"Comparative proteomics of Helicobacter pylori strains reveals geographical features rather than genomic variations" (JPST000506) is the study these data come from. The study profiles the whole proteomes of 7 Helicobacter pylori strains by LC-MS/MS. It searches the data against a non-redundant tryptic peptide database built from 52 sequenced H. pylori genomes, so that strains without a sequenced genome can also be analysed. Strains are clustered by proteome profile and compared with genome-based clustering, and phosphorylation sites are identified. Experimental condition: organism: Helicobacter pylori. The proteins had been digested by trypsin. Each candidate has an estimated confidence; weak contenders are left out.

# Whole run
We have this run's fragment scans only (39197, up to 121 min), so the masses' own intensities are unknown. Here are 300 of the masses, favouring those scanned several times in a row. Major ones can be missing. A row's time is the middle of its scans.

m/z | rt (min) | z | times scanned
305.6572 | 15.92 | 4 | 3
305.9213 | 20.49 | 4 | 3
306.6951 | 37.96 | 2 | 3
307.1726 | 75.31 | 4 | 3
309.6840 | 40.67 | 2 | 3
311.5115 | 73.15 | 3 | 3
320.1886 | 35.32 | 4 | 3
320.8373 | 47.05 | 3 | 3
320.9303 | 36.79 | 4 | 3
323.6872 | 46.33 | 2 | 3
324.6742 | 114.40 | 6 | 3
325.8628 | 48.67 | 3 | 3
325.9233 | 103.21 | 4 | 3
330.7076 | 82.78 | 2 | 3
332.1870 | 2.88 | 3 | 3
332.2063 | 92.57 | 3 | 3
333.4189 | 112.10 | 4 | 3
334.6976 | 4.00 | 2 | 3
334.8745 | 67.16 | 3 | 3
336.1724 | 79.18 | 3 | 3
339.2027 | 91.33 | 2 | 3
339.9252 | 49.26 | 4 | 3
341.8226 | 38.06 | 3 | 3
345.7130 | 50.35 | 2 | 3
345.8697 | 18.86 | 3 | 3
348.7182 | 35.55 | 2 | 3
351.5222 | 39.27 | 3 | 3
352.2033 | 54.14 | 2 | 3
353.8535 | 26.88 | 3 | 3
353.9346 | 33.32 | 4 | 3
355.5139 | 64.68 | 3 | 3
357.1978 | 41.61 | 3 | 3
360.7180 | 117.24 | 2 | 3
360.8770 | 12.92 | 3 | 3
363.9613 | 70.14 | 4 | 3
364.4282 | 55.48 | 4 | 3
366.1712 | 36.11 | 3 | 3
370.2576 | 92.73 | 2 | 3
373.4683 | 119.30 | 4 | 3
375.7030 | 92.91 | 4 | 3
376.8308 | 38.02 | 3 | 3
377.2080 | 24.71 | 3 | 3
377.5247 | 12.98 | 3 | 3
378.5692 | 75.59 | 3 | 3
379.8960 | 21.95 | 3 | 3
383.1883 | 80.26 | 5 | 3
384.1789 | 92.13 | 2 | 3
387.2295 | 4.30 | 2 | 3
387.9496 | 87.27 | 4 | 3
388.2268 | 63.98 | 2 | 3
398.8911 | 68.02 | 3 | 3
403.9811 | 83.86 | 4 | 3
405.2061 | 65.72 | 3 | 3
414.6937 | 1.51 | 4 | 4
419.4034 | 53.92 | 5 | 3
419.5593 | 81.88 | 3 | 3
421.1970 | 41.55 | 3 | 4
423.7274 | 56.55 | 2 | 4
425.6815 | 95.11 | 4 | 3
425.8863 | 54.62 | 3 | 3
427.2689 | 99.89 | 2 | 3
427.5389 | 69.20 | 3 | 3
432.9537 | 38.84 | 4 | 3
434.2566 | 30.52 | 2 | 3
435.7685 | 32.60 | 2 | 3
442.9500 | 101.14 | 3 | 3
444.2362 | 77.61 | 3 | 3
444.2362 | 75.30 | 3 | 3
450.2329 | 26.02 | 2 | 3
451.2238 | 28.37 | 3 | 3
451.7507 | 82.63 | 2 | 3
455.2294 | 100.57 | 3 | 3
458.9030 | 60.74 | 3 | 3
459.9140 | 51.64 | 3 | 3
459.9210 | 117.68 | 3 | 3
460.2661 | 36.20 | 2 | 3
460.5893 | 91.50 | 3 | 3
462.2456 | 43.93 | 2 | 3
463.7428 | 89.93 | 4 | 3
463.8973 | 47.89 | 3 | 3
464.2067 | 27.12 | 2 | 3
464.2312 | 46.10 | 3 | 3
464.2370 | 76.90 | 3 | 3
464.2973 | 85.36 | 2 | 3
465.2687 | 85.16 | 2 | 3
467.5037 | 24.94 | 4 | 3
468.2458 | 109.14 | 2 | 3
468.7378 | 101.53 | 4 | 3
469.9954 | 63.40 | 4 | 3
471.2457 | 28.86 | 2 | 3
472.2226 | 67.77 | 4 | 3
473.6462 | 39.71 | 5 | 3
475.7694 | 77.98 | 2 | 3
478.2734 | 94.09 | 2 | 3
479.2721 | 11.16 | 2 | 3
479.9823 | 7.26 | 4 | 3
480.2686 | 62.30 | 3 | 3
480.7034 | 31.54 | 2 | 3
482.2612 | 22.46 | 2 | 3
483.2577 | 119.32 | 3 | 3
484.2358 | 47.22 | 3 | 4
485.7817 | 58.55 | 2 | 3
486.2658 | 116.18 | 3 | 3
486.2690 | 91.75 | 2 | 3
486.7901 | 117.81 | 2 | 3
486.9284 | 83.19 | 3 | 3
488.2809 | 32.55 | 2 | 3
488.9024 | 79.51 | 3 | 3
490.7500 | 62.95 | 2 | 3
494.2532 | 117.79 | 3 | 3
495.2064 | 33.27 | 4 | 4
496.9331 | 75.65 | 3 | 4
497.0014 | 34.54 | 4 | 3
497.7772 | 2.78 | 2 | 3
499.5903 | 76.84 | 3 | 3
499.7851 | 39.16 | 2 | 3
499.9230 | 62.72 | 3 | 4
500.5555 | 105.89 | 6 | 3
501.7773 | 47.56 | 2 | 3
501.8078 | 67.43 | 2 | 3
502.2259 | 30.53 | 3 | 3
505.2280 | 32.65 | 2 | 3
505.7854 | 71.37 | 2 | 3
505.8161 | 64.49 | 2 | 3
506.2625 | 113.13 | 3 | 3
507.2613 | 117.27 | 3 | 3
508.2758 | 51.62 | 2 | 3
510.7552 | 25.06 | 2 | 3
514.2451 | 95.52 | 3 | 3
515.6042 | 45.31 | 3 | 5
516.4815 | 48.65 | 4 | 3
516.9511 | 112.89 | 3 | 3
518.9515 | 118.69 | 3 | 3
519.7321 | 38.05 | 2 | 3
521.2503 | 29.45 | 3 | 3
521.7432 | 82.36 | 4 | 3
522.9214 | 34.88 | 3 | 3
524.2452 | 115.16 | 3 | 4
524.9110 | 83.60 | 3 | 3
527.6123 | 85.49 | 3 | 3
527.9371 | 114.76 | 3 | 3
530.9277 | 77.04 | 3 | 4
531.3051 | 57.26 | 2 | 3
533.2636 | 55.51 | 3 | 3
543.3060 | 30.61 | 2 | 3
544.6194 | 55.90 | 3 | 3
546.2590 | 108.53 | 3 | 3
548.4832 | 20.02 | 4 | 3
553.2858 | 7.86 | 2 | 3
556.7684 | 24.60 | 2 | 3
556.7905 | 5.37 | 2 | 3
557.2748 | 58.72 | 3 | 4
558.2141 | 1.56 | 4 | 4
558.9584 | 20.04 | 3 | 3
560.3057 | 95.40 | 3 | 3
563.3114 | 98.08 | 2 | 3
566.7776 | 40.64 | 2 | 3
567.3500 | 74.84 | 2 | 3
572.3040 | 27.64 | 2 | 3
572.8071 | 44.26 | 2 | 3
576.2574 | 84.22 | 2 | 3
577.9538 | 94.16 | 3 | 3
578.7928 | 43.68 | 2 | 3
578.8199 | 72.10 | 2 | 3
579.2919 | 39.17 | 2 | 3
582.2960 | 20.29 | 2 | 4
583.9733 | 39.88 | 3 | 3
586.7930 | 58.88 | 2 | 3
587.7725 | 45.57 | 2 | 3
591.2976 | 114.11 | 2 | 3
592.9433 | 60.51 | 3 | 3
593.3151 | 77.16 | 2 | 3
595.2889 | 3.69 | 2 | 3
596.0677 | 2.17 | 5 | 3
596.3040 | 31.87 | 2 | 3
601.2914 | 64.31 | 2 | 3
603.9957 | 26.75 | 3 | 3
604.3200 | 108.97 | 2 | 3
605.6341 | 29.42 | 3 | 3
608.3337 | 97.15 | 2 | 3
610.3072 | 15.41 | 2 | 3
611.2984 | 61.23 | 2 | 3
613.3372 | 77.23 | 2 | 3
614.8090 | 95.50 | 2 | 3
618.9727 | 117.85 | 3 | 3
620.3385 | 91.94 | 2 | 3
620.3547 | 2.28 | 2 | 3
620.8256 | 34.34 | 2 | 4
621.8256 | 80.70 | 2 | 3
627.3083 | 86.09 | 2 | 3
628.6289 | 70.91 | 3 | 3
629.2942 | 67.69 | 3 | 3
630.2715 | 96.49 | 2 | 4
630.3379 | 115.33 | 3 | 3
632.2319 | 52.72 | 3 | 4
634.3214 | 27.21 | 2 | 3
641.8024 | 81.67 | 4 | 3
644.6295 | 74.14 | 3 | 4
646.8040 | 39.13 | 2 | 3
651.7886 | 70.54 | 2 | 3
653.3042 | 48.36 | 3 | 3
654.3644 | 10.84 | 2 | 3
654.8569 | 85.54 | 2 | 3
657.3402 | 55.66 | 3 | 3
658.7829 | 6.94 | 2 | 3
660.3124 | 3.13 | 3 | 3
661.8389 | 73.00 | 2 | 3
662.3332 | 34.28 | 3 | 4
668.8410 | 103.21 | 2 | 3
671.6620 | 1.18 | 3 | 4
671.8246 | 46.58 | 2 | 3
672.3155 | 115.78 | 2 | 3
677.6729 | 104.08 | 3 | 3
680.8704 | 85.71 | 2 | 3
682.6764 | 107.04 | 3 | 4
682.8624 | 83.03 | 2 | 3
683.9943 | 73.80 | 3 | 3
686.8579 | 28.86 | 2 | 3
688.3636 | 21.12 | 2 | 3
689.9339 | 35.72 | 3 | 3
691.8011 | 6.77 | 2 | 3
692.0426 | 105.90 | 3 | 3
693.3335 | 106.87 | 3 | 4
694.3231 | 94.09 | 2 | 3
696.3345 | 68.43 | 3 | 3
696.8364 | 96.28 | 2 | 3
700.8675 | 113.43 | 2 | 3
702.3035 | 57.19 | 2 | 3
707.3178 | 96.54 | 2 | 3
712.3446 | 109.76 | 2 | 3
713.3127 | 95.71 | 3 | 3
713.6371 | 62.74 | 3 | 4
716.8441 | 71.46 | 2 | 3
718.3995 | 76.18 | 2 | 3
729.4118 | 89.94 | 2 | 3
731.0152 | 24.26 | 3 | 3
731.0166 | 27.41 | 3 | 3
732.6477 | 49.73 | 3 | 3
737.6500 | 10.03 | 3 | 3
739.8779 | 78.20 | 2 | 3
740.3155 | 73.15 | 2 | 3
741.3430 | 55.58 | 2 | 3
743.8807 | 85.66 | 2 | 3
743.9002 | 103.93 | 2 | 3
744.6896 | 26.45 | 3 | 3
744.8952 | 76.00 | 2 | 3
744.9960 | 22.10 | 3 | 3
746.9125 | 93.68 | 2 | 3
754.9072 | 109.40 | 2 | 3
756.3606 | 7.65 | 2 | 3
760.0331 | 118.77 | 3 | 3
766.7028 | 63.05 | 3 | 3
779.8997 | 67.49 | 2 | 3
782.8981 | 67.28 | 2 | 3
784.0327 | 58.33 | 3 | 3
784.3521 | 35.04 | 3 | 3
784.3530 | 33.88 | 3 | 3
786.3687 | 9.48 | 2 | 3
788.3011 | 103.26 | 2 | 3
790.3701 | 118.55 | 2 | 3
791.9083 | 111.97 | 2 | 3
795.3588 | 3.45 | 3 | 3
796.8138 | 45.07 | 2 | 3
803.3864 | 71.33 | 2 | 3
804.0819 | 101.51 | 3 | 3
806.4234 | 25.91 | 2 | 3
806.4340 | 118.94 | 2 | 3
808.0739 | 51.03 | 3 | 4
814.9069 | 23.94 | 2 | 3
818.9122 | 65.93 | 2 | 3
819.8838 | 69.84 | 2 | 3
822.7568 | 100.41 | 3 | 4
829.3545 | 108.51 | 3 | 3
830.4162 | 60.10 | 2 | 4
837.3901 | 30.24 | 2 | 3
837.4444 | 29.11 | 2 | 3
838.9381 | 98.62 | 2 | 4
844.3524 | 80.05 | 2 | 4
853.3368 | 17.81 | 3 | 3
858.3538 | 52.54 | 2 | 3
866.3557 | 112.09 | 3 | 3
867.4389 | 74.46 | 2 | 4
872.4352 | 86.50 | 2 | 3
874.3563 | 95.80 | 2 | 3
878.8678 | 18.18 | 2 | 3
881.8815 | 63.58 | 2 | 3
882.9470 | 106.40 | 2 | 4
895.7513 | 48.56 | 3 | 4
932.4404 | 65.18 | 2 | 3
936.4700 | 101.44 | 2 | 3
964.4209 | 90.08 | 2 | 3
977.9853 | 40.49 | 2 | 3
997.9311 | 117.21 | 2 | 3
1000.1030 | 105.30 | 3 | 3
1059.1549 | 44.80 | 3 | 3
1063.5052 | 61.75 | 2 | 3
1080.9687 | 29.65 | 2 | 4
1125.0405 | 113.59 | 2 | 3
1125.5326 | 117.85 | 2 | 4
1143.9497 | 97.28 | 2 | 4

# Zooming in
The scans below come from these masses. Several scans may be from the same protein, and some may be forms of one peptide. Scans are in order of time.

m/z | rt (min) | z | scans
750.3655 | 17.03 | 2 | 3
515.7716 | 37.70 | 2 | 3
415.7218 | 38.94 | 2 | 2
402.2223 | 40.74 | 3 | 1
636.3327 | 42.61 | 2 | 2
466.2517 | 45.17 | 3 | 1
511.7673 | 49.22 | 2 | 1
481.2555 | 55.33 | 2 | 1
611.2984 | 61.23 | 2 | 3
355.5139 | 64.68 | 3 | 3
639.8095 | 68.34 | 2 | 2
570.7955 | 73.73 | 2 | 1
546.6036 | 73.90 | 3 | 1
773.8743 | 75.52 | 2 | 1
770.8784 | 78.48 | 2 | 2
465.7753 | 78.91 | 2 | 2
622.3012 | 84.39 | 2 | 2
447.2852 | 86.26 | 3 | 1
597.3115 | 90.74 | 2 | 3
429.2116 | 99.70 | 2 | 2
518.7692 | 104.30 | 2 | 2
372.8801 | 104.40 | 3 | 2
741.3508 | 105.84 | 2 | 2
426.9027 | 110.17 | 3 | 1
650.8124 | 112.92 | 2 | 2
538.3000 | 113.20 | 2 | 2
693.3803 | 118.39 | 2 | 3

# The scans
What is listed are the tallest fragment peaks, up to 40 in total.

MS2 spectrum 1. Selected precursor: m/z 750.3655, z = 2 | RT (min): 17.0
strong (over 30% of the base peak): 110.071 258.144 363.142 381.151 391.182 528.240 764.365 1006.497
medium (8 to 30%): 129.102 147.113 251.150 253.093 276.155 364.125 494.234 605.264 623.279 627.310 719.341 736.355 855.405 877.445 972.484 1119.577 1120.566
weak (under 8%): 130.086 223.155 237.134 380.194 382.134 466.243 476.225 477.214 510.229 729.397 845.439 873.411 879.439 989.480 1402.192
Peak labels: 147.113 -> y1 +K | 276.155 -> y2 +E | 391.182 -> y3 +D | 528.240 -> y4 +H | 627.310 -> y5 +V | 764.365 -> y6 +H | 877.445 -> y7 +I | 1006.497 -> y8 +E | 1119.577 -> y9 +L | 381.151 -> b3 +ENH | 494.234 -> b4 +L | 623.279 -> b5 +E | 736.355 -> b6 +I | 873.411 -> b7 +H | 972.484 -> b8 +V | 129.102 -> y1-H2O | 130.086 -> y1-NH3 | 258.144 -> y2-H2O | 510.229 -> y4-H2O | 989.480 -> y8-NH3 | 363.142 -> b3-H2O | 364.125 -> b3-NH3 | 476.225 -> b4-H2O | 477.214 -> b4-NH3 | 605.264 -> b5-H2O | 719.341 -> b6-NH3 | 855.405 -> b7-H2O | 466.243 -> a4 | 223.155 -> internal-HL-CO | 237.134 -> internal-HV | 251.150 -> internal-HL | 253.093 -> internal-HD | 380.194 -> internal-HLE | 382.134 -> internal-HDE | 110.071 -> immonium H
Shortlist:
#1 ENHLEIHVHDEK | 99%
Source protein: Cytosol aminopeptidase (pepA, O25294)

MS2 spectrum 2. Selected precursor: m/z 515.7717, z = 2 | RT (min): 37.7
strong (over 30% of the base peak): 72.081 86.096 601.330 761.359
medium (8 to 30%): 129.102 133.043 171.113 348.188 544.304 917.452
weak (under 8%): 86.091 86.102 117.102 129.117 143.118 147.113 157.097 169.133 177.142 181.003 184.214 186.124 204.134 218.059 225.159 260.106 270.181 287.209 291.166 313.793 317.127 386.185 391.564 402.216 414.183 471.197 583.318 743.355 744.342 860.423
Peak labels: 147.113 -> y1 +K | 204.134 -> y2 +G | 291.166 -> y3 +S | 348.188 -> y4 +G | 544.304 -> y6 +PV | 601.330 -> y7 +G | 761.359 -> y8 +C(cam) | 860.423 -> y9 +V | 917.452 -> y10 +G | 171.113 -> b2 +IG | 270.181 -> b3 +V | 129.102 -> y1-H2O | 186.124 -> y2-H2O | 583.318 -> y7-H2O | 743.355 -> y8-H2O | 143.118 -> a2 | 157.097 -> internal-GV | 218.059 -> internal-C(cam)G | 260.106 -> internal-VC(cam) | 317.127 -> internal-GVC(cam) | 72.081 -> immonium V | 86.096 -> immonium L/I | 133.043 -> immonium C(cam)
Shortlist:
#1 IGVC(cam)GPVGSGK | 99%
Source protein: Urease accessory protein UreG (ureG, Q9ZMZ7)

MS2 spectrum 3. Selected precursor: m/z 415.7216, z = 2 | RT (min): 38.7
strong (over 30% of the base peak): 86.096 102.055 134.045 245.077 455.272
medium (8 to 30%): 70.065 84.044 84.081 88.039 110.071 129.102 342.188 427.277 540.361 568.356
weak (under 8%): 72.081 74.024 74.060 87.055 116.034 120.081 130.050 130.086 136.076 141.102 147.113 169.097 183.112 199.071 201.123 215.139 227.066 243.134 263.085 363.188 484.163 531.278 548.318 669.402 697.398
Peak labels: 134.045 -> y1 +D | 263.085 -> y2 +E | 342.188 -> b3 +RNA | 455.272 -> b4 +L | 568.356 -> b5 +L | 697.398 -> b6 +E | 116.034 -> y1-H2O | 245.077 -> y2-H2O | 427.277 -> a4 | 540.361 -> a5 | 669.402 -> a6 | 215.139 -> internal-LE-CO | 243.134 -> internal-LE | 84.044 -> immonium E-H2O | 86.096 -> immonium L/I | 87.055 -> immonium N | 88.039 -> immonium D | 102.055 -> immonium E
Shortlist:
#1 RNALLED | 95%
Source protein: Urease accessory protein UreG (ureG, Q9ZMZ7)

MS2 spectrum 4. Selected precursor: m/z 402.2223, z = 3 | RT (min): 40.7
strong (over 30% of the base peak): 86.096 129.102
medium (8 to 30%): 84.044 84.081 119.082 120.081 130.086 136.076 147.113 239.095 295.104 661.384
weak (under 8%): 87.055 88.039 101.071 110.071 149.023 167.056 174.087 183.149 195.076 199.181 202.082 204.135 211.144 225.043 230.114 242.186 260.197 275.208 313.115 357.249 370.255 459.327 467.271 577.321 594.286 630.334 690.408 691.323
Peak labels: 147.113 -> y1 +K | 275.208 -> y2 +K | 459.327 -> y4 +AL | 661.384 -> y6 +SD | 230.114 -> b2 +TQ | 129.102 -> y1-H2O | 130.086 -> y1-NH3 | 84.044 -> immonium Q-NH3 | 84.081 -> immonium K-NH3 | 86.096 -> immonium L/I | 87.055 -> immonium N | 88.039 -> immonium D | 101.071 -> immonium Q
Shortlist:
#1 TQNSLSDALKK | 99%
Source protein: a variant or close relative of site-specific DNA-methyltransferase (adenine-specific) (RGC53_01915, A0AAW8XEM9)

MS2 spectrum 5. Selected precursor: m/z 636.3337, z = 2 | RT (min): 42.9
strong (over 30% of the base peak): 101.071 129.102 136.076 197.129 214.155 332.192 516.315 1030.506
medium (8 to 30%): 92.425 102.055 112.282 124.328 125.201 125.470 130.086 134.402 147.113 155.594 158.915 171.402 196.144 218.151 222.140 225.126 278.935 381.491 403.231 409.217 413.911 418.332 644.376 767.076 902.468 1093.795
Peak labels: 147.113 -> y1 +K | 218.151 -> y2 +A | 332.192 -> y3 +N | 403.231 -> y4 +A | 516.315 -> y5 +L | 644.376 -> y6 +Q | 1030.506 -> y9 +EEQ | 129.102 -> y1-H2O | 130.086 -> y1-NH3 | 225.126 -> b2-NH3 | 101.071 -> a1 | 214.155 -> a2 | 102.055 -> immonium E
Shortlist:
#1 QIEEQQLANAK | 99%
Source protein: Peptide chain release factor 1 (prfA, Q9ZMZ0)

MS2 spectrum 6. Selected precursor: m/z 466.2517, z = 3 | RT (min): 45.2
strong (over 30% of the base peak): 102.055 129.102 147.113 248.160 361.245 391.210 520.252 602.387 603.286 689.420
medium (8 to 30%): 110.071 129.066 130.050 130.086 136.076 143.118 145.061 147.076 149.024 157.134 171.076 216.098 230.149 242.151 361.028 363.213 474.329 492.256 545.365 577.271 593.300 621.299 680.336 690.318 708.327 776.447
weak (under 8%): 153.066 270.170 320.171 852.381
Peak labels: 147.113 -> y1 +K | 248.160 -> y2 +T | 361.245 -> y3 +L | 474.329 -> y4 +L | 545.365 -> y5 +A | 602.387 -> y6 +G | 689.420 -> y7 +S | 776.447 -> y8 +S | 320.171 -> b2 +RY | 391.210 -> b3 +A | 520.252 -> b4 +E | 621.299 -> b5 +T | 708.327 -> b6 +S | 852.381 -> b8 +SG | 129.102 -> y1-H2O | 130.086 -> y1-NH3 | 230.149 -> y2-H2O | 603.286 -> b5-H2O | 690.318 -> b6-H2O | 363.213 -> a3 | 492.256 -> a4 | 593.300 -> a5 | 680.336 -> a6 | 129.066 -> internal-GA | 145.061 -> internal-SG | 216.098 -> internal-SGA | 242.151 -> internal-GAL | 102.055 -> immonium E | 136.076 -> immonium Y
Shortlist:
#1 RYAETSSGALLTK | 99%
Source protein: Na(+)/H(+) antiporter NhaA (nhaA, A0A6F8EWB8)

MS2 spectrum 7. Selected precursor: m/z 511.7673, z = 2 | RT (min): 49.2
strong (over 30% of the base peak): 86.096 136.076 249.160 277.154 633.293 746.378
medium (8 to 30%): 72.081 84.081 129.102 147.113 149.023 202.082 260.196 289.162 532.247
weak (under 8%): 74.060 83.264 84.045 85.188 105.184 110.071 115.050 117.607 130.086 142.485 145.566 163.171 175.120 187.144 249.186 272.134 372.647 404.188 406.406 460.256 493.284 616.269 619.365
Peak labels: 175.120 -> y1 +R | 289.162 -> y2 +N | 404.188 -> y3 +D | 532.247 -> y4 +Q | 633.293 -> y5 +T | 746.378 -> y6 +I | 277.154 -> b2 +YL | 272.134 -> y2-NH3 | 616.269 -> y5-NH3 | 249.160 -> a2 | 74.060 -> immonium T | 84.045 -> immonium Q-NH3 | 86.096 -> immonium L/I | 136.076 -> immonium Y
Shortlist:
#1 YLITQDNR | 98%
Source protein: RepB (repB, A0A649Z3P7)

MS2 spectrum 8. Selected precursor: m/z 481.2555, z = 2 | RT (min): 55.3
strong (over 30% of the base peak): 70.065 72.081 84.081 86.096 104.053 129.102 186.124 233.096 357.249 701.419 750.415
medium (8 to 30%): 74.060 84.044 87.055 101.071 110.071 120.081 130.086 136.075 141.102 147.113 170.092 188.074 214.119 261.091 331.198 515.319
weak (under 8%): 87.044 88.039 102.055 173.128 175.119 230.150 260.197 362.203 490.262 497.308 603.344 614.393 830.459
Peak labels: 147.113 -> y1 +K | 260.197 -> y2 +L | 357.249 -> y3 +P | 515.319 -> y5 +GT | 614.393 -> y6 +V | 701.419 -> y7 +S | 830.459 -> y8 +E | 261.091 -> b2 +ME | 129.102 -> y1-H2O | 130.086 -> y1-NH3 | 497.308 -> y5-H2O | 233.096 -> a2 | 70.065 -> immonium P | 72.081 -> immonium V | 74.060 -> immonium T | 84.044 -> immonium E-H2O | 84.081 -> immonium K-NH3 | 86.096 -> immonium L/I | 102.055 -> immonium E | 104.053 -> immonium M
Shortlist:
#1 MESVGTPLK | 99%
Source protein: a variant or close relative of site-specific DNA-methyltransferase (adenine-specific) (RGC53_01915, A0AAW8XEM9)

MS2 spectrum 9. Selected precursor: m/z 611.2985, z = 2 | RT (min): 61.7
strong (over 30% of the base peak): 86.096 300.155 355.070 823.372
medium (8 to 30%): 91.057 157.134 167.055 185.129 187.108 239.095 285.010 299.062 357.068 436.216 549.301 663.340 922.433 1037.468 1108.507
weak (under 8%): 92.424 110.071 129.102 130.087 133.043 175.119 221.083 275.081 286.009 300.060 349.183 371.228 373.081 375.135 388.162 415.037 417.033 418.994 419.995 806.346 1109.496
Peak labels: 175.119 -> y1 +R | 349.183 -> y3 +SS | 436.216 -> y4 +S | 549.301 -> y5 +I | 663.340 -> y6 +N | 823.372 -> y7 +C(cam) | 922.433 -> y8 +V | 1037.468 -> y9 +D | 1108.507 -> y10 +A | 185.129 -> b2 +IA | 300.155 -> b3 +D | 806.346 -> y7-NH3 | 157.134 -> a2 | 275.081 -> internal-C(cam)N | 375.135 -> internal-DVC(cam) | 388.162 -> internal-C(cam)NI | 86.096 -> immonium L/I | 133.043 -> immonium C(cam)
Shortlist:
#1 IADVC(cam)NISSSR | 99%
Source protein: Cytosol aminopeptidase (pepA, O25294)

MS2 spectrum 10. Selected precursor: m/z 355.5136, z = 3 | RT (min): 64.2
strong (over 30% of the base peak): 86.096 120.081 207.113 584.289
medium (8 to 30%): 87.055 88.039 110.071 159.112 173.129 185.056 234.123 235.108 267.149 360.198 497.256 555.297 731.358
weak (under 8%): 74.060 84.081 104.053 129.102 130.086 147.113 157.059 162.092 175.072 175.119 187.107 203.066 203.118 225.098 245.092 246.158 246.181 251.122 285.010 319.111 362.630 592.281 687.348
Peak labels: 175.119 -> y1 +R | 246.158 -> y2 +A | 360.198 -> y3 +N | 497.256 -> y4 +H | 584.289 -> y5 +S | 731.358 -> y6 +F | 187.107 -> b2 +VS | 159.112 -> a2 | 207.113 -> internal-SF-CO | 225.098 -> internal-SH | 235.108 -> internal-SF | 87.055 -> immonium N | 110.071 -> immonium H | 120.081 -> immonium F
Shortlist:
#1 VSFFSHNAR | 99%
Source protein: a variant or close relative of Transcription termination/antitermination protein NusA (nusA, Q9ZJA6)

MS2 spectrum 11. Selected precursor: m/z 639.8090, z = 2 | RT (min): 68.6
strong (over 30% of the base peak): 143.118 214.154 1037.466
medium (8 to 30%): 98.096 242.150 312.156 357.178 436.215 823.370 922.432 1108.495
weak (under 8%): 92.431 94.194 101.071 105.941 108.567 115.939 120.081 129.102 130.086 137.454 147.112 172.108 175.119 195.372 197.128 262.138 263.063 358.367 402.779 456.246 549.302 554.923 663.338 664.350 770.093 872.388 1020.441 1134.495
Relative to scan 9, this peptide measures about 57.02 Da heavier. Shared peaks include that scan's y1, y4, y5, y6, y7, y8, y9 and y10. Moved by the same mass: that scan's b2 to 242.150, b3 to 357.178.
Peak labels: 175.119 -> y1 +R | 436.215 -> y4 +SSS | 549.302 -> y5 +I | 663.338 -> y6 +N | 823.370 -> y7 +C(cam) | 922.432 -> y8 +V | 1037.466 -> y9 +D | 1108.495 -> y10 +A | 242.150 -> b2 +(cam)-IA | 357.178 -> b3 +D | 456.246 -> b4 +V | 1020.441 -> y9-NH3 | 143.118 -> a1 | 214.154 -> a2
Shortlist:
#1 (cam)-IADVC(cam)NISSSR | 80%
#2 other | 20%
Source protein: Cytosol aminopeptidase (pepA, O25294), if the peptide is right

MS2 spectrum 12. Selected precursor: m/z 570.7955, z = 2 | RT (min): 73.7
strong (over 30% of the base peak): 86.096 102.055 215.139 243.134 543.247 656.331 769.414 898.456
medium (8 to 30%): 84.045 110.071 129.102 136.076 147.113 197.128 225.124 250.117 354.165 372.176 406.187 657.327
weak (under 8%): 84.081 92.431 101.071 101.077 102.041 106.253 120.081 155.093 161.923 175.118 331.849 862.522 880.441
Peak labels: 175.118 -> y1 +R | 406.187 -> y3 +C(cam)A | 543.247 -> y4 +H | 656.331 -> y5 +I | 769.414 -> y6 +I | 898.456 -> y7 +E | 243.134 -> b2 +EI | 372.176 -> b3 +E | 880.441 -> y7-H2O | 225.124 -> b2-H2O | 354.165 -> b3-H2O | 102.055 -> a1 | 215.139 -> a2 | 84.045 -> immonium E-H2O | 86.096 -> immonium L/I | 110.071 -> immonium H
Shortlist:
#1 EIEIIHC(cam)AR | 99%
Source protein: Transcription termination/antitermination protein NusA (nusA, Q9ZJA6)

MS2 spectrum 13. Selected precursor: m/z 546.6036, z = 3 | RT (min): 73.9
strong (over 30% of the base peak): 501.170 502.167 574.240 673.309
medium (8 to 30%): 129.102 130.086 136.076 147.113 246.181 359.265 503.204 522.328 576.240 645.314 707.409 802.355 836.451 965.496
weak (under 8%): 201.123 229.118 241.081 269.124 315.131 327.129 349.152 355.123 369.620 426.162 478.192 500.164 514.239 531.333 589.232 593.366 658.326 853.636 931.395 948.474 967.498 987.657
Peak labels: 147.113 -> y1 +K | 246.181 -> y2 +V | 359.265 -> y3 +I | 522.328 -> y4 +Y | 593.366 -> y5 +A | 707.409 -> y6 +N | 836.451 -> y7 +E | 965.496 -> y8 +E | 503.204 -> b4 | 574.240 -> b5 +A | 673.309 -> b6 +V | 802.355 -> b7 +E | 931.395 -> b8 +E | 129.102 -> y1-H2O | 130.086 -> y1-NH3 | 948.474 -> y8-NH3 | 269.124 -> b2-NH3 | 645.314 -> a6 | 201.123 -> internal-VE-CO | 229.118 -> internal-VE | 315.131 -> internal-ENA | 349.152 -> internal-NAY | 478.192 -> internal-ENAY | 136.076 -> immonium Y
Shortlist:
#1 REC(cam)GAVEENAYIVK | 99%
Source protein: Metallo-hydrolase (HPATCC43504_01010, A0AAD1DAY1)

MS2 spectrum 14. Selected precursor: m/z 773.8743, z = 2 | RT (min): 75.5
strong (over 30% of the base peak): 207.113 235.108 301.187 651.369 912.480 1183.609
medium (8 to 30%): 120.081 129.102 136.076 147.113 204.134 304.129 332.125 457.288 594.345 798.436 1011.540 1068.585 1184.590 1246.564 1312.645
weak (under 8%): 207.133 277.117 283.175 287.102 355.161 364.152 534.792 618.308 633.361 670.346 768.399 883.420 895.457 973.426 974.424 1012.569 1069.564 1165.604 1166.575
Peak labels: 147.113 -> y1 +K | 204.134 -> y2 +G | 301.187 -> y3 +P | 457.288 -> y4 +R | 594.345 -> y5 +H | 651.369 -> y6 +G | 798.436 -> y7 +F | 912.480 -> y8 +N | 1011.540 -> y9 +V | 1068.585 -> y10 +G | 534.792 -> y10++ | 1183.609 -> y11 +D | 1312.645 -> y12 +E | 235.108 -> b2 +SF | 364.152 -> b3 +E | 1246.564 -> b11 | 129.102 -> y1-H2O | 283.175 -> y3-H2O | 895.457 -> y8-NH3 | 1166.575 -> y11-NH3 | 207.113 -> a2 | 277.117 -> internal-FE | 120.081 -> immonium F
Shortlist:
#1 SFEDGVNFGHRPGK | 99%
Source protein: Glutamine synthetase (glnA, P94845) (or a close relative)

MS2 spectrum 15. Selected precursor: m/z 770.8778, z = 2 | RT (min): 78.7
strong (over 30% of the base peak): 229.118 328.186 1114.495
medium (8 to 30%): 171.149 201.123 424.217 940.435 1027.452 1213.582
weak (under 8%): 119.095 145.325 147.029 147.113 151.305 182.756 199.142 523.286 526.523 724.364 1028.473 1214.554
Peak labels: 147.113 -> y1 +K | 424.217 -> y4 +GGY | 523.286 -> y5 +V | 724.364 -> y7 +NS | 940.435 -> y9 +SE | 1027.452 -> y10 +S | 1114.495 -> y11 +S | 1213.582 -> y12 +V | 229.118 -> b2 +VE | 328.186 -> b3 +V | 1214.554 -> b13-NH3 | 201.123 -> a2 | 171.149 -> internal-VV-CO | 199.142 -> internal-VV
Shortlist:
#1 VEVVSSSENSVGGYK | 99%
Source protein: a variant or close relative of Peptide chain release factor 1 (prfA, Q9ZMZ0)

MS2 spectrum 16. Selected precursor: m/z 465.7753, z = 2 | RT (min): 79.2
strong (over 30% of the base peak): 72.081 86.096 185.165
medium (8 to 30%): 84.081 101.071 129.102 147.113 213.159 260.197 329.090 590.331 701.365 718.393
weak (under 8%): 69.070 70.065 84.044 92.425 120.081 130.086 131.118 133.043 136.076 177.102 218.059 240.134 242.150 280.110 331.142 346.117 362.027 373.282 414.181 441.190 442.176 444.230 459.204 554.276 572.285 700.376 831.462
Peak labels: 147.113 -> y1 +K | 260.197 -> y2 +L | 373.282 -> y3 +L | 590.331 -> y5 +GC(cam) | 718.393 -> y6 +Q | 831.462 -> y7 +I | 213.159 -> b2 +VI | 129.102 -> y1-H2O | 130.086 -> y1-NH3 | 701.365 -> y6-NH3 | 185.165 -> a2 | 218.059 -> internal-GC(cam) | 242.150 -> internal-IQ | 331.142 -> internal-GC(cam)L | 346.117 -> internal-QGC(cam) | 444.230 -> internal-GC(cam)LL | 459.204 -> internal-IQGC(cam) | 72.081 -> immonium V | 84.044 -> immonium Q-NH3 | 84.081 -> immonium K-NH3 | 86.096 -> immonium L/I | 101.071 -> immonium Q | 133.043 -> immonium C(cam)
Shortlist:
#1 VIQGC(cam)LLK | 99%
Source protein: Transcription termination/antitermination protein NusA (nusA, Q9ZJA6)

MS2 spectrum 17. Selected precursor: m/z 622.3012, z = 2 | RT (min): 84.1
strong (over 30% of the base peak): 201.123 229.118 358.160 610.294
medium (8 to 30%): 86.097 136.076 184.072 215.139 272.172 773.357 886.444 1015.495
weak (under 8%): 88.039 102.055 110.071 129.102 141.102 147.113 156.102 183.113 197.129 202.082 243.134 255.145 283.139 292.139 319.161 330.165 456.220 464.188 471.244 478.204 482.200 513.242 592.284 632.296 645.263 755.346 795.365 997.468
Peak labels: 147.113 -> y1 +K | 319.161 -> y3 +GD | 456.220 -> y4 +H | 513.242 -> y5 +G | 610.294 -> y6 +P | 773.357 -> y7 +Y | 886.444 -> y8 +I | 229.118 -> b2 +DI | 358.160 -> b3 +E | 471.244 -> b4 +I | 129.102 -> y1-H2O | 592.284 -> y6-H2O | 755.346 -> y7-H2O | 997.468 -> y9-H2O | 88.039 -> a1 | 201.123 -> a2 | 330.165 -> a3 | 215.139 -> internal-IE-CO | 243.134 -> internal-IE | 292.139 -> internal-PGH | 464.188 -> internal-PGHGD | 86.097 -> immonium L/I | 102.055 -> immonium E | 110.071 -> immonium H | 136.076 -> immonium Y
Shortlist:
#1 DIEIYPGHGDK | 99%
Source protein: Metallo-hydrolase (HPATCC43504_01010, A0AAD1DAY1)

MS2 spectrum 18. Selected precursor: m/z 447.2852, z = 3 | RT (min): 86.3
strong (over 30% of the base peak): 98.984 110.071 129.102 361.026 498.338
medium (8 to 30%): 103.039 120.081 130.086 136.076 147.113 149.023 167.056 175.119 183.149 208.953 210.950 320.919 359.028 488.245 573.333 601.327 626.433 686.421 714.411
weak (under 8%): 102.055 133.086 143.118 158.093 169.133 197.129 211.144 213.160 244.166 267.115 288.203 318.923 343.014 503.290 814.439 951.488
Peak labels: 175.119 -> y1 +R | 288.203 -> y2 +L | 498.338 -> y4 +PI | 626.433 -> y5 +K | 488.245 -> b4 | 601.327 -> b5 +L | 714.411 -> b6 +I | 158.093 -> y1-NH3 | 573.333 -> a5 | 686.421 -> a6 | 102.055 -> immonium E
Shortlist:
#1 RTETLIKPILR | 95%
Source protein: site-specific DNA-methyltransferase (adenine-specific) (RGC53_01915, A0AAW8XEM9)

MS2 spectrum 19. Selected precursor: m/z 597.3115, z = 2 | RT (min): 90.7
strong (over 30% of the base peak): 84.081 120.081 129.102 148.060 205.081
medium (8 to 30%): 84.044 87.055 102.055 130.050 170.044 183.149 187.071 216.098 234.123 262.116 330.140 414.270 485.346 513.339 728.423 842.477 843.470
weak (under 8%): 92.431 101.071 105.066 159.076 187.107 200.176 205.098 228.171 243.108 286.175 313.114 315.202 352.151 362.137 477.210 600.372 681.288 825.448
Peak labels: 148.060 -> y1 +E | 205.081 -> y2 +G | 352.151 -> y3 +F | 681.288 -> y6 +SQN | 228.171 -> b2 +KV | 315.202 -> b3 +S | 414.270 -> b4 +V | 513.339 -> b5 +V | 600.372 -> b6 +S | 728.423 -> b7 +Q | 842.477 -> b8 +N | 130.050 -> y1-H2O | 187.071 -> y2-H2O | 825.448 -> b8-NH3 | 200.176 -> a2 | 485.346 -> a5 | 187.107 -> internal-VS | 205.098 -> internal-FG | 216.098 -> internal-SQ | 234.123 -> internal-NF-CO | 243.108 -> internal-QN | 262.116 -> internal-NF | 286.175 -> internal-VSV | 330.140 -> internal-SQN | 477.210 -> internal-SQNF | 84.044 -> immonium E-H2O | 84.081 -> immonium K-NH3 | 87.055 -> immonium N | 101.071 -> immonium Q | 102.055 -> immonium E | 120.081 -> immonium F
Shortlist:
#1 KVSVVSQNFGE | 99%
Source protein: Large ribosomal subunit protein bL27 (rpmA, P56050)

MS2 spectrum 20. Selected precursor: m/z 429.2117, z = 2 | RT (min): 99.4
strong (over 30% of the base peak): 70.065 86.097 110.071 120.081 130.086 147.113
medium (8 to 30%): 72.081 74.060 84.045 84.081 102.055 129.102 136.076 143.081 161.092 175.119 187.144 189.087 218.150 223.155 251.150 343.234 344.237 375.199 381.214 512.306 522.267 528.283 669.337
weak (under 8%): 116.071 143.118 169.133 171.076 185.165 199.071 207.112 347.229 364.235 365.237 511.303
Peak labels: 175.119 -> y1 +R | 375.199 -> y3 +AE | 522.267 -> y4 +F | 669.337 -> y5 +F | 189.087 -> b2 +TS | 171.076 -> b2-H2O | 74.060 -> a1 | 161.092 -> a2 | 84.045 -> immonium E-H2O | 102.055 -> immonium E | 120.081 -> immonium F
Shortlist:
#1 TSFFAER | 98%
Source protein: Metallo-hydrolase (HPATCC43504_01010, A0AAD1DAY1)

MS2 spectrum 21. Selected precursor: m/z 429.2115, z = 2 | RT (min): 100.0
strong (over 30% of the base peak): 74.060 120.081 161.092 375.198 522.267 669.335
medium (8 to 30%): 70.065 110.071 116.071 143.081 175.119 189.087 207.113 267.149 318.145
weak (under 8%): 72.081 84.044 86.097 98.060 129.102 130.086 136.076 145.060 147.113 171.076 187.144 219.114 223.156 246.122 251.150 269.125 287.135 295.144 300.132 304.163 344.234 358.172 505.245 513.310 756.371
Same precursor as scan 20. Shared peaks include scan 20's b2, y1, y3, y4 and y5.
Peak labels: 175.119 -> y1 +R | 304.163 -> y2 +E | 375.198 -> y3 +A | 522.267 -> y4 +F | 669.335 -> y5 +F | 756.371 -> y6 +S | 189.087 -> b2 +TS | 287.135 -> y2-NH3 | 358.172 -> y3-NH3 | 505.245 -> y4-NH3 | 171.076 -> b2-H2O | 318.145 -> b3-H2O | 74.060 -> a1 | 161.092 -> a2 | 219.114 -> internal-FA | 267.149 -> internal-FF-CO | 295.144 -> internal-FF | 84.044 -> immonium E-H2O | 120.081 -> immonium F
Shortlist:
#1 TSFFAER | 99%
Source protein: Metallo-hydrolase (HPATCC43504_01010, A0AAD1DAY1)

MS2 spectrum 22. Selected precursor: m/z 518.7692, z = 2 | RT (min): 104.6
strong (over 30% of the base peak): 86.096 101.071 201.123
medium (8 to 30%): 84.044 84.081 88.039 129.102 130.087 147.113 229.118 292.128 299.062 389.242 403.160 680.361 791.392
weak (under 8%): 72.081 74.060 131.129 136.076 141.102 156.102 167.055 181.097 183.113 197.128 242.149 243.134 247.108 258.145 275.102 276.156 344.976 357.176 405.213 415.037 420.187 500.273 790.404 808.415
Peak labels: 147.113 -> y1 +K | 276.156 -> y2 +E | 389.242 -> y3 +L | 680.361 -> y5 +YQ | 808.415 -> y6 +Q | 229.118 -> b2 +DL | 357.176 -> b3 +Q | 129.102 -> y1-H2O | 130.087 -> y1-NH3 | 258.145 -> y2-H2O | 500.273 -> y4-NH3 | 790.404 -> y6-H2O | 791.392 -> y6-NH3 | 88.039 -> a1 | 201.123 -> a2 | 242.149 -> internal-LQ | 243.134 -> internal-LE | 292.128 -> internal-QY | 405.213 -> internal-LQY | 420.187 -> internal-QYQ | 84.044 -> immonium E-H2O | 84.081 -> immonium K-NH3 | 86.096 -> immonium L/I | 101.071 -> immonium Q | 136.076 -> immonium Y
Shortlist:
#1 DLQYQLEK | 98%
Source protein: Transcription termination/antitermination protein NusA (nusA, Q9ZJA6)

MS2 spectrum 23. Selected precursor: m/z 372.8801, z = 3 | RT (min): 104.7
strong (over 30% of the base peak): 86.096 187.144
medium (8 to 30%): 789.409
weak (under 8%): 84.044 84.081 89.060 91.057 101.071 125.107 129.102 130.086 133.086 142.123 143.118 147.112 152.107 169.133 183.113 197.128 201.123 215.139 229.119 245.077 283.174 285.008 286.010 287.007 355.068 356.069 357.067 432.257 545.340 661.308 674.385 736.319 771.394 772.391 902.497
Peak labels: 147.112 -> y1 +K | 432.257 -> y3 +RE | 545.340 -> y4 +I | 674.385 -> y5 +E | 789.409 -> y6 +D | 902.497 -> y7 +L | 215.139 -> b2 +LT | 129.102 -> y1-H2O | 130.086 -> y1-NH3 | 771.394 -> y6-H2O | 772.391 -> y6-NH3 | 197.128 -> b2-H2O | 187.144 -> a2 | 201.123 -> internal-LD-CO | 229.119 -> internal-LD | 245.077 -> internal-DE | 84.044 -> immonium E-H2O | 84.081 -> immonium K-NH3 | 86.096 -> immonium L/I
Shortlist:
#1 LTLDEIREK | 99%
Source protein: Glutamine synthetase (glnA, P94845)

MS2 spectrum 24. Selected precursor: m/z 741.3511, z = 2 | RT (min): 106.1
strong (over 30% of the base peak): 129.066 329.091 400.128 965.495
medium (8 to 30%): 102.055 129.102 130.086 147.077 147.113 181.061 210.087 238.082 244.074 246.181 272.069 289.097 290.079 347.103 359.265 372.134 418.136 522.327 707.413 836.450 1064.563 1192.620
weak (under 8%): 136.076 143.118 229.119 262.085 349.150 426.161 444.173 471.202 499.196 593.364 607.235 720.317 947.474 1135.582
Relative to scan 13, this peptide measures about 156.10 Da lighter. The peaks in common include that scan's y1, y2, y3, y4, y5, y6, y7 and y8. Shifted by that mass: that scan's b4 to 347.103 (b3 here), b5 to 418.136 (b4 here).
Peak labels: 147.113 -> y1 +K | 246.181 -> y2 +V | 359.265 -> y3 +I | 522.327 -> y4 +Y | 593.364 -> y5 +A | 707.413 -> y6 +N | 836.450 -> y7 +E | 965.495 -> y8 +E | 1064.563 -> y9 +V | 1192.620 -> y11 +GA | 290.079 -> b2 +EC(cam) | 347.103 -> b3 +G | 418.136 -> b4 +A | 129.102 -> y1-H2O | 130.086 -> y1-NH3 | 947.474 -> y8-H2O | 272.069 -> b2-H2O | 329.091 -> b3-H2O | 400.128 -> b4-H2O | 499.196 -> b5-H2O | 102.055 -> a1 | 262.085 -> a2 | 129.066 -> internal-GA | 229.119 -> internal-VE | 289.097 -> internal-C(cam)GA | 349.150 -> internal-NAY | 444.173 -> internal-EENA | 136.076 -> immonium Y
Shortlist:
#1 EC(cam)GAVEENAYIVK | 99%
Source protein: Metallo-hydrolase (HPATCC43504_01010, A0AAD1DAY1)

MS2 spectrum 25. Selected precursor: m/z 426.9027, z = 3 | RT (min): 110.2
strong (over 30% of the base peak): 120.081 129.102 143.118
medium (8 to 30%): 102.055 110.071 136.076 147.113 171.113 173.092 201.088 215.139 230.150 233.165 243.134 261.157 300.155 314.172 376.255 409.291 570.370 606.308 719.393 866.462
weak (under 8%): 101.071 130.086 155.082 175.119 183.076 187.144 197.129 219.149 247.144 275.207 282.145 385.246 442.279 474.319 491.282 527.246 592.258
Peak labels: 147.113 -> y1 +K | 275.207 -> y2 +K | 376.255 -> y3 +T | 491.282 -> y4 +D | 606.308 -> y5 +D | 719.393 -> y6 +I | 866.462 -> y7 +F | 243.134 -> b2 +IE | 314.172 -> b3 +A | 129.102 -> y1-H2O | 130.086 -> y1-NH3 | 215.139 -> a2 | 143.118 -> internal-AV-CO | 171.113 -> internal-AV | 173.092 -> internal-EA-CO | 183.076 -> internal-EA-H2O | 201.088 -> internal-EA | 219.149 -> internal-VF-CO | 230.150 -> internal-TK | 233.165 -> internal-FI-CO | 247.144 -> internal-VF | 261.157 -> internal-FI | 282.145 -> internal-EAV-H2O | 300.155 -> internal-EAV | 102.055 -> immonium E | 120.081 -> immonium F
Shortlist:
#1 IEAVFIDDTKK | 99%
Source protein: lipopolysaccharide heptosyltransferase II (B0X41_06415, A0AB36KF14)

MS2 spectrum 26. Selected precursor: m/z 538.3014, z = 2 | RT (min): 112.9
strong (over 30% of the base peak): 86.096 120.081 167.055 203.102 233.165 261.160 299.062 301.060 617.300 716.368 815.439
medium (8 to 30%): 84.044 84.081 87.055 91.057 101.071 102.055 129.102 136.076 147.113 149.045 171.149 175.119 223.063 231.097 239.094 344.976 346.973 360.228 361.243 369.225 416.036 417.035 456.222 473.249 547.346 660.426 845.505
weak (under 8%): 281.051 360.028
Peak labels: 147.113 -> y1 +K | 361.243 -> y3 +TL | 547.346 -> y5 +SV | 660.426 -> y6 +L | 845.505 -> y8 +NA | 231.097 -> b2 +TE | 129.102 -> y1-H2O | 203.102 -> a2 | 84.044 -> immonium E-H2O | 84.081 -> immonium K-NH3 | 86.096 -> immonium L/I | 87.055 -> immonium N | 102.055 -> immonium E
Shortlist:
#1 TENALSVTLK | 50%
#2 TENAISVTLK | 50%
These differ only by I and L, which have the same mass.
Source protein: Na(+)/H(+) antiporter NhaA (nhaA, A0A6F8EWB8)

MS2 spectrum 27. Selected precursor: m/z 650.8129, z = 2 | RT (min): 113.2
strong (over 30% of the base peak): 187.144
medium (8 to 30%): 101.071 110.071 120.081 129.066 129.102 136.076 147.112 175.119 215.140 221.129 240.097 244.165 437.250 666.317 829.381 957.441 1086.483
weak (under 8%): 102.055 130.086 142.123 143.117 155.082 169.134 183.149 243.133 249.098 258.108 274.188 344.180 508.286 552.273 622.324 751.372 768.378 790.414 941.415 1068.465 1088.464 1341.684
Peak labels: 175.119 -> y1 +R | 274.188 -> y2 +V | 437.250 -> y3 +Y | 552.273 -> y4 +D | 666.317 -> y5 +N | 829.381 -> y6 +Y | 957.441 -> y7 +Q | 1086.483 -> y8 +E | 215.140 -> b2 +TI | 344.180 -> b3 +E | 1068.465 -> y8-H2O | 187.144 -> a2 | 240.097 -> internal-EQ-H2O | 243.133 -> internal-IE | 258.108 -> internal-EQ | 101.071 -> immonium Q | 102.055 -> immonium E | 136.076 -> immonium Y
Shortlist:
#1 TIEQYNDYVR | 99%
Source protein: Cag13 (cag13, Q6VRI0)

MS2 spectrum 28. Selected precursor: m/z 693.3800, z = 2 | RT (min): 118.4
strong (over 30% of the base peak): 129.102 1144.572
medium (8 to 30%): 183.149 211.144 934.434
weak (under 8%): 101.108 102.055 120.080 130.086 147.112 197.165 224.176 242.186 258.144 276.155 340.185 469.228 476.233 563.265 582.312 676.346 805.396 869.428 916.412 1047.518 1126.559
Peak labels: 147.112 -> y1 +K | 276.155 -> y2 +E | 476.233 -> y4 +AE | 563.265 -> y5 +S | 676.346 -> y6 +L | 805.396 -> y7 +E | 934.434 -> y8 +E | 1047.518 -> y9 +I | 1144.572 -> y10 +P | 242.186 -> b2 +KI | 129.102 -> y1-H2O | 130.086 -> y1-NH3 | 258.144 -> y2-H2O | 1126.559 -> y10-H2O | 224.176 -> b2-H2O | 101.108 -> a1 | 183.149 -> internal-IP-CO | 211.144 -> internal-IP | 340.185 -> internal-PIE | 469.228 -> internal-PIEE | 582.312 -> internal-PIEEL | 102.055 -> immonium E
Shortlist:
#1 KIPIEELSAEEK | 99%
Source protein: Transcription termination/antitermination protein NusA (nusA, Q9ZJA6)

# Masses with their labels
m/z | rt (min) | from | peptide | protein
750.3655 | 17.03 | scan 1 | ENHLEIHVHDEK | pepA
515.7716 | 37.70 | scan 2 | IGVC(cam)GPVGSGK | ureG
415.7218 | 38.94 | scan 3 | RNALLED | ureG
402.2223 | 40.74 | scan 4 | TQNSLSDALKK | a variant or close relative of site-specific DNA-methyltransferase (adenine-specific) (A0AAW8XEM9)
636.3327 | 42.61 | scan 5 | QIEEQQLANAK | prfA
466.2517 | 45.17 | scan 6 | RYAETSSGALLTK | nhaA
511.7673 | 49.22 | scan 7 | YLITQDNR | repB
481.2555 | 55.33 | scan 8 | MESVGTPLK | a variant or close relative of site-specific DNA-methyltransferase (adenine-specific) (A0AAW8XEM9)
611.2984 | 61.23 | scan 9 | IADVC(cam)NISSSR | pepA
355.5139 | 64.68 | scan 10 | VSFFSHNAR | a variant or close relative of nusA
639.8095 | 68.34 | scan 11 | (cam)-IADVC(cam)NISSSR (uncertain) | pepA, if the peptide is right
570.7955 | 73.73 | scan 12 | EIEIIHC(cam)AR | nusA
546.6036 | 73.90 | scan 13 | REC(cam)GAVEENAYIVK | Metallo-hydrolase (A0AAD1DAY1)
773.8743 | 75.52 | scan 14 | SFEDGVNFGHRPGK | glnA (or a close relative)
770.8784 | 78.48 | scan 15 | VEVVSSSENSVGGYK | a variant or close relative of prfA
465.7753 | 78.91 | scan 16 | VIQGC(cam)LLK | nusA
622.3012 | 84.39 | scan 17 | DIEIYPGHGDK | Metallo-hydrolase (A0AAD1DAY1)
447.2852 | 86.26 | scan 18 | RTETLIKPILR | site-specific DNA-methyltransferase (adenine-specific) (A0AAW8XEM9)
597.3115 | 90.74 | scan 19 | KVSVVSQNFGE | rpmA
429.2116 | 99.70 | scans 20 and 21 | TSFFAER | Metallo-hydrolase (A0AAD1DAY1)
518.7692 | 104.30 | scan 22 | DLQYQLEK | nusA
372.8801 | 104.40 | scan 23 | LTLDEIREK | glnA
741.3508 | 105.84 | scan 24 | EC(cam)GAVEENAYIVK | Metallo-hydrolase (A0AAD1DAY1)
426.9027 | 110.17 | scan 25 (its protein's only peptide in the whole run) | IEAVFIDDTKK | lipopolysaccharide heptosyltransferase II (A0AB36KF14) (rests on one peptide)
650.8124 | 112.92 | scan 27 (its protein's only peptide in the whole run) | TIEQYNDYVR | cag13 (rests on one peptide)
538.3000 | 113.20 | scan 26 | TENALSVTLK (I or L uncertain) | nhaA
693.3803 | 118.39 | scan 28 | KIPIEELSAEEK | nusA

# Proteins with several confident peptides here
- Scans 1 and 9: 2 peptides of Cytosol aminopeptidase (pepA, O25294). These scans cover residues 203-214 and 422-432 of its 496 residues. Scan 11 may belong here too.
- Scans 2 and 3: 2 peptides of Urease accessory protein UreG (ureG, Q9ZMZ7). These scans cover residues 4-14 and 193-199 of its 199 residues.
- Scans 4, 8 and 18: 3 peptides of site-specific DNA-methyltransferase (adenine-specific) (RGC53_01915, A0AAW8XEM9) or of its close relatives.
- Scans 5 and 15: 2 peptides of Peptide chain release factor 1 (prfA, Q9ZMZ0) or of its close relatives.
- Scans 6 and 26: 2 peptides of Na(+)/H(+) antiporter NhaA (nhaA, A0A6F8EWB8). These scans cover residues 17-26 and 275-287 of its 449 residues.
- Scans 10, 12, 16, 22 and 28: 5 peptides of Transcription termination/antitermination protein NusA (nusA, Q9ZJA6) or of its close relatives.
- Scans 13, 17, 20, 21 and 24: 4 peptides of Metallo-hydrolase (HPATCC43504_01010, A0AAD1DAY1). These scans cover residues 6-19 and 177-194 of its 205 residues.
- Scans 14 and 23: 2 peptides of Glutamine synthetase (glnA, P94845). These scans cover residues 173-186 and 409-417 of its 481 residues. 1 of the peptides could also come from a close relative.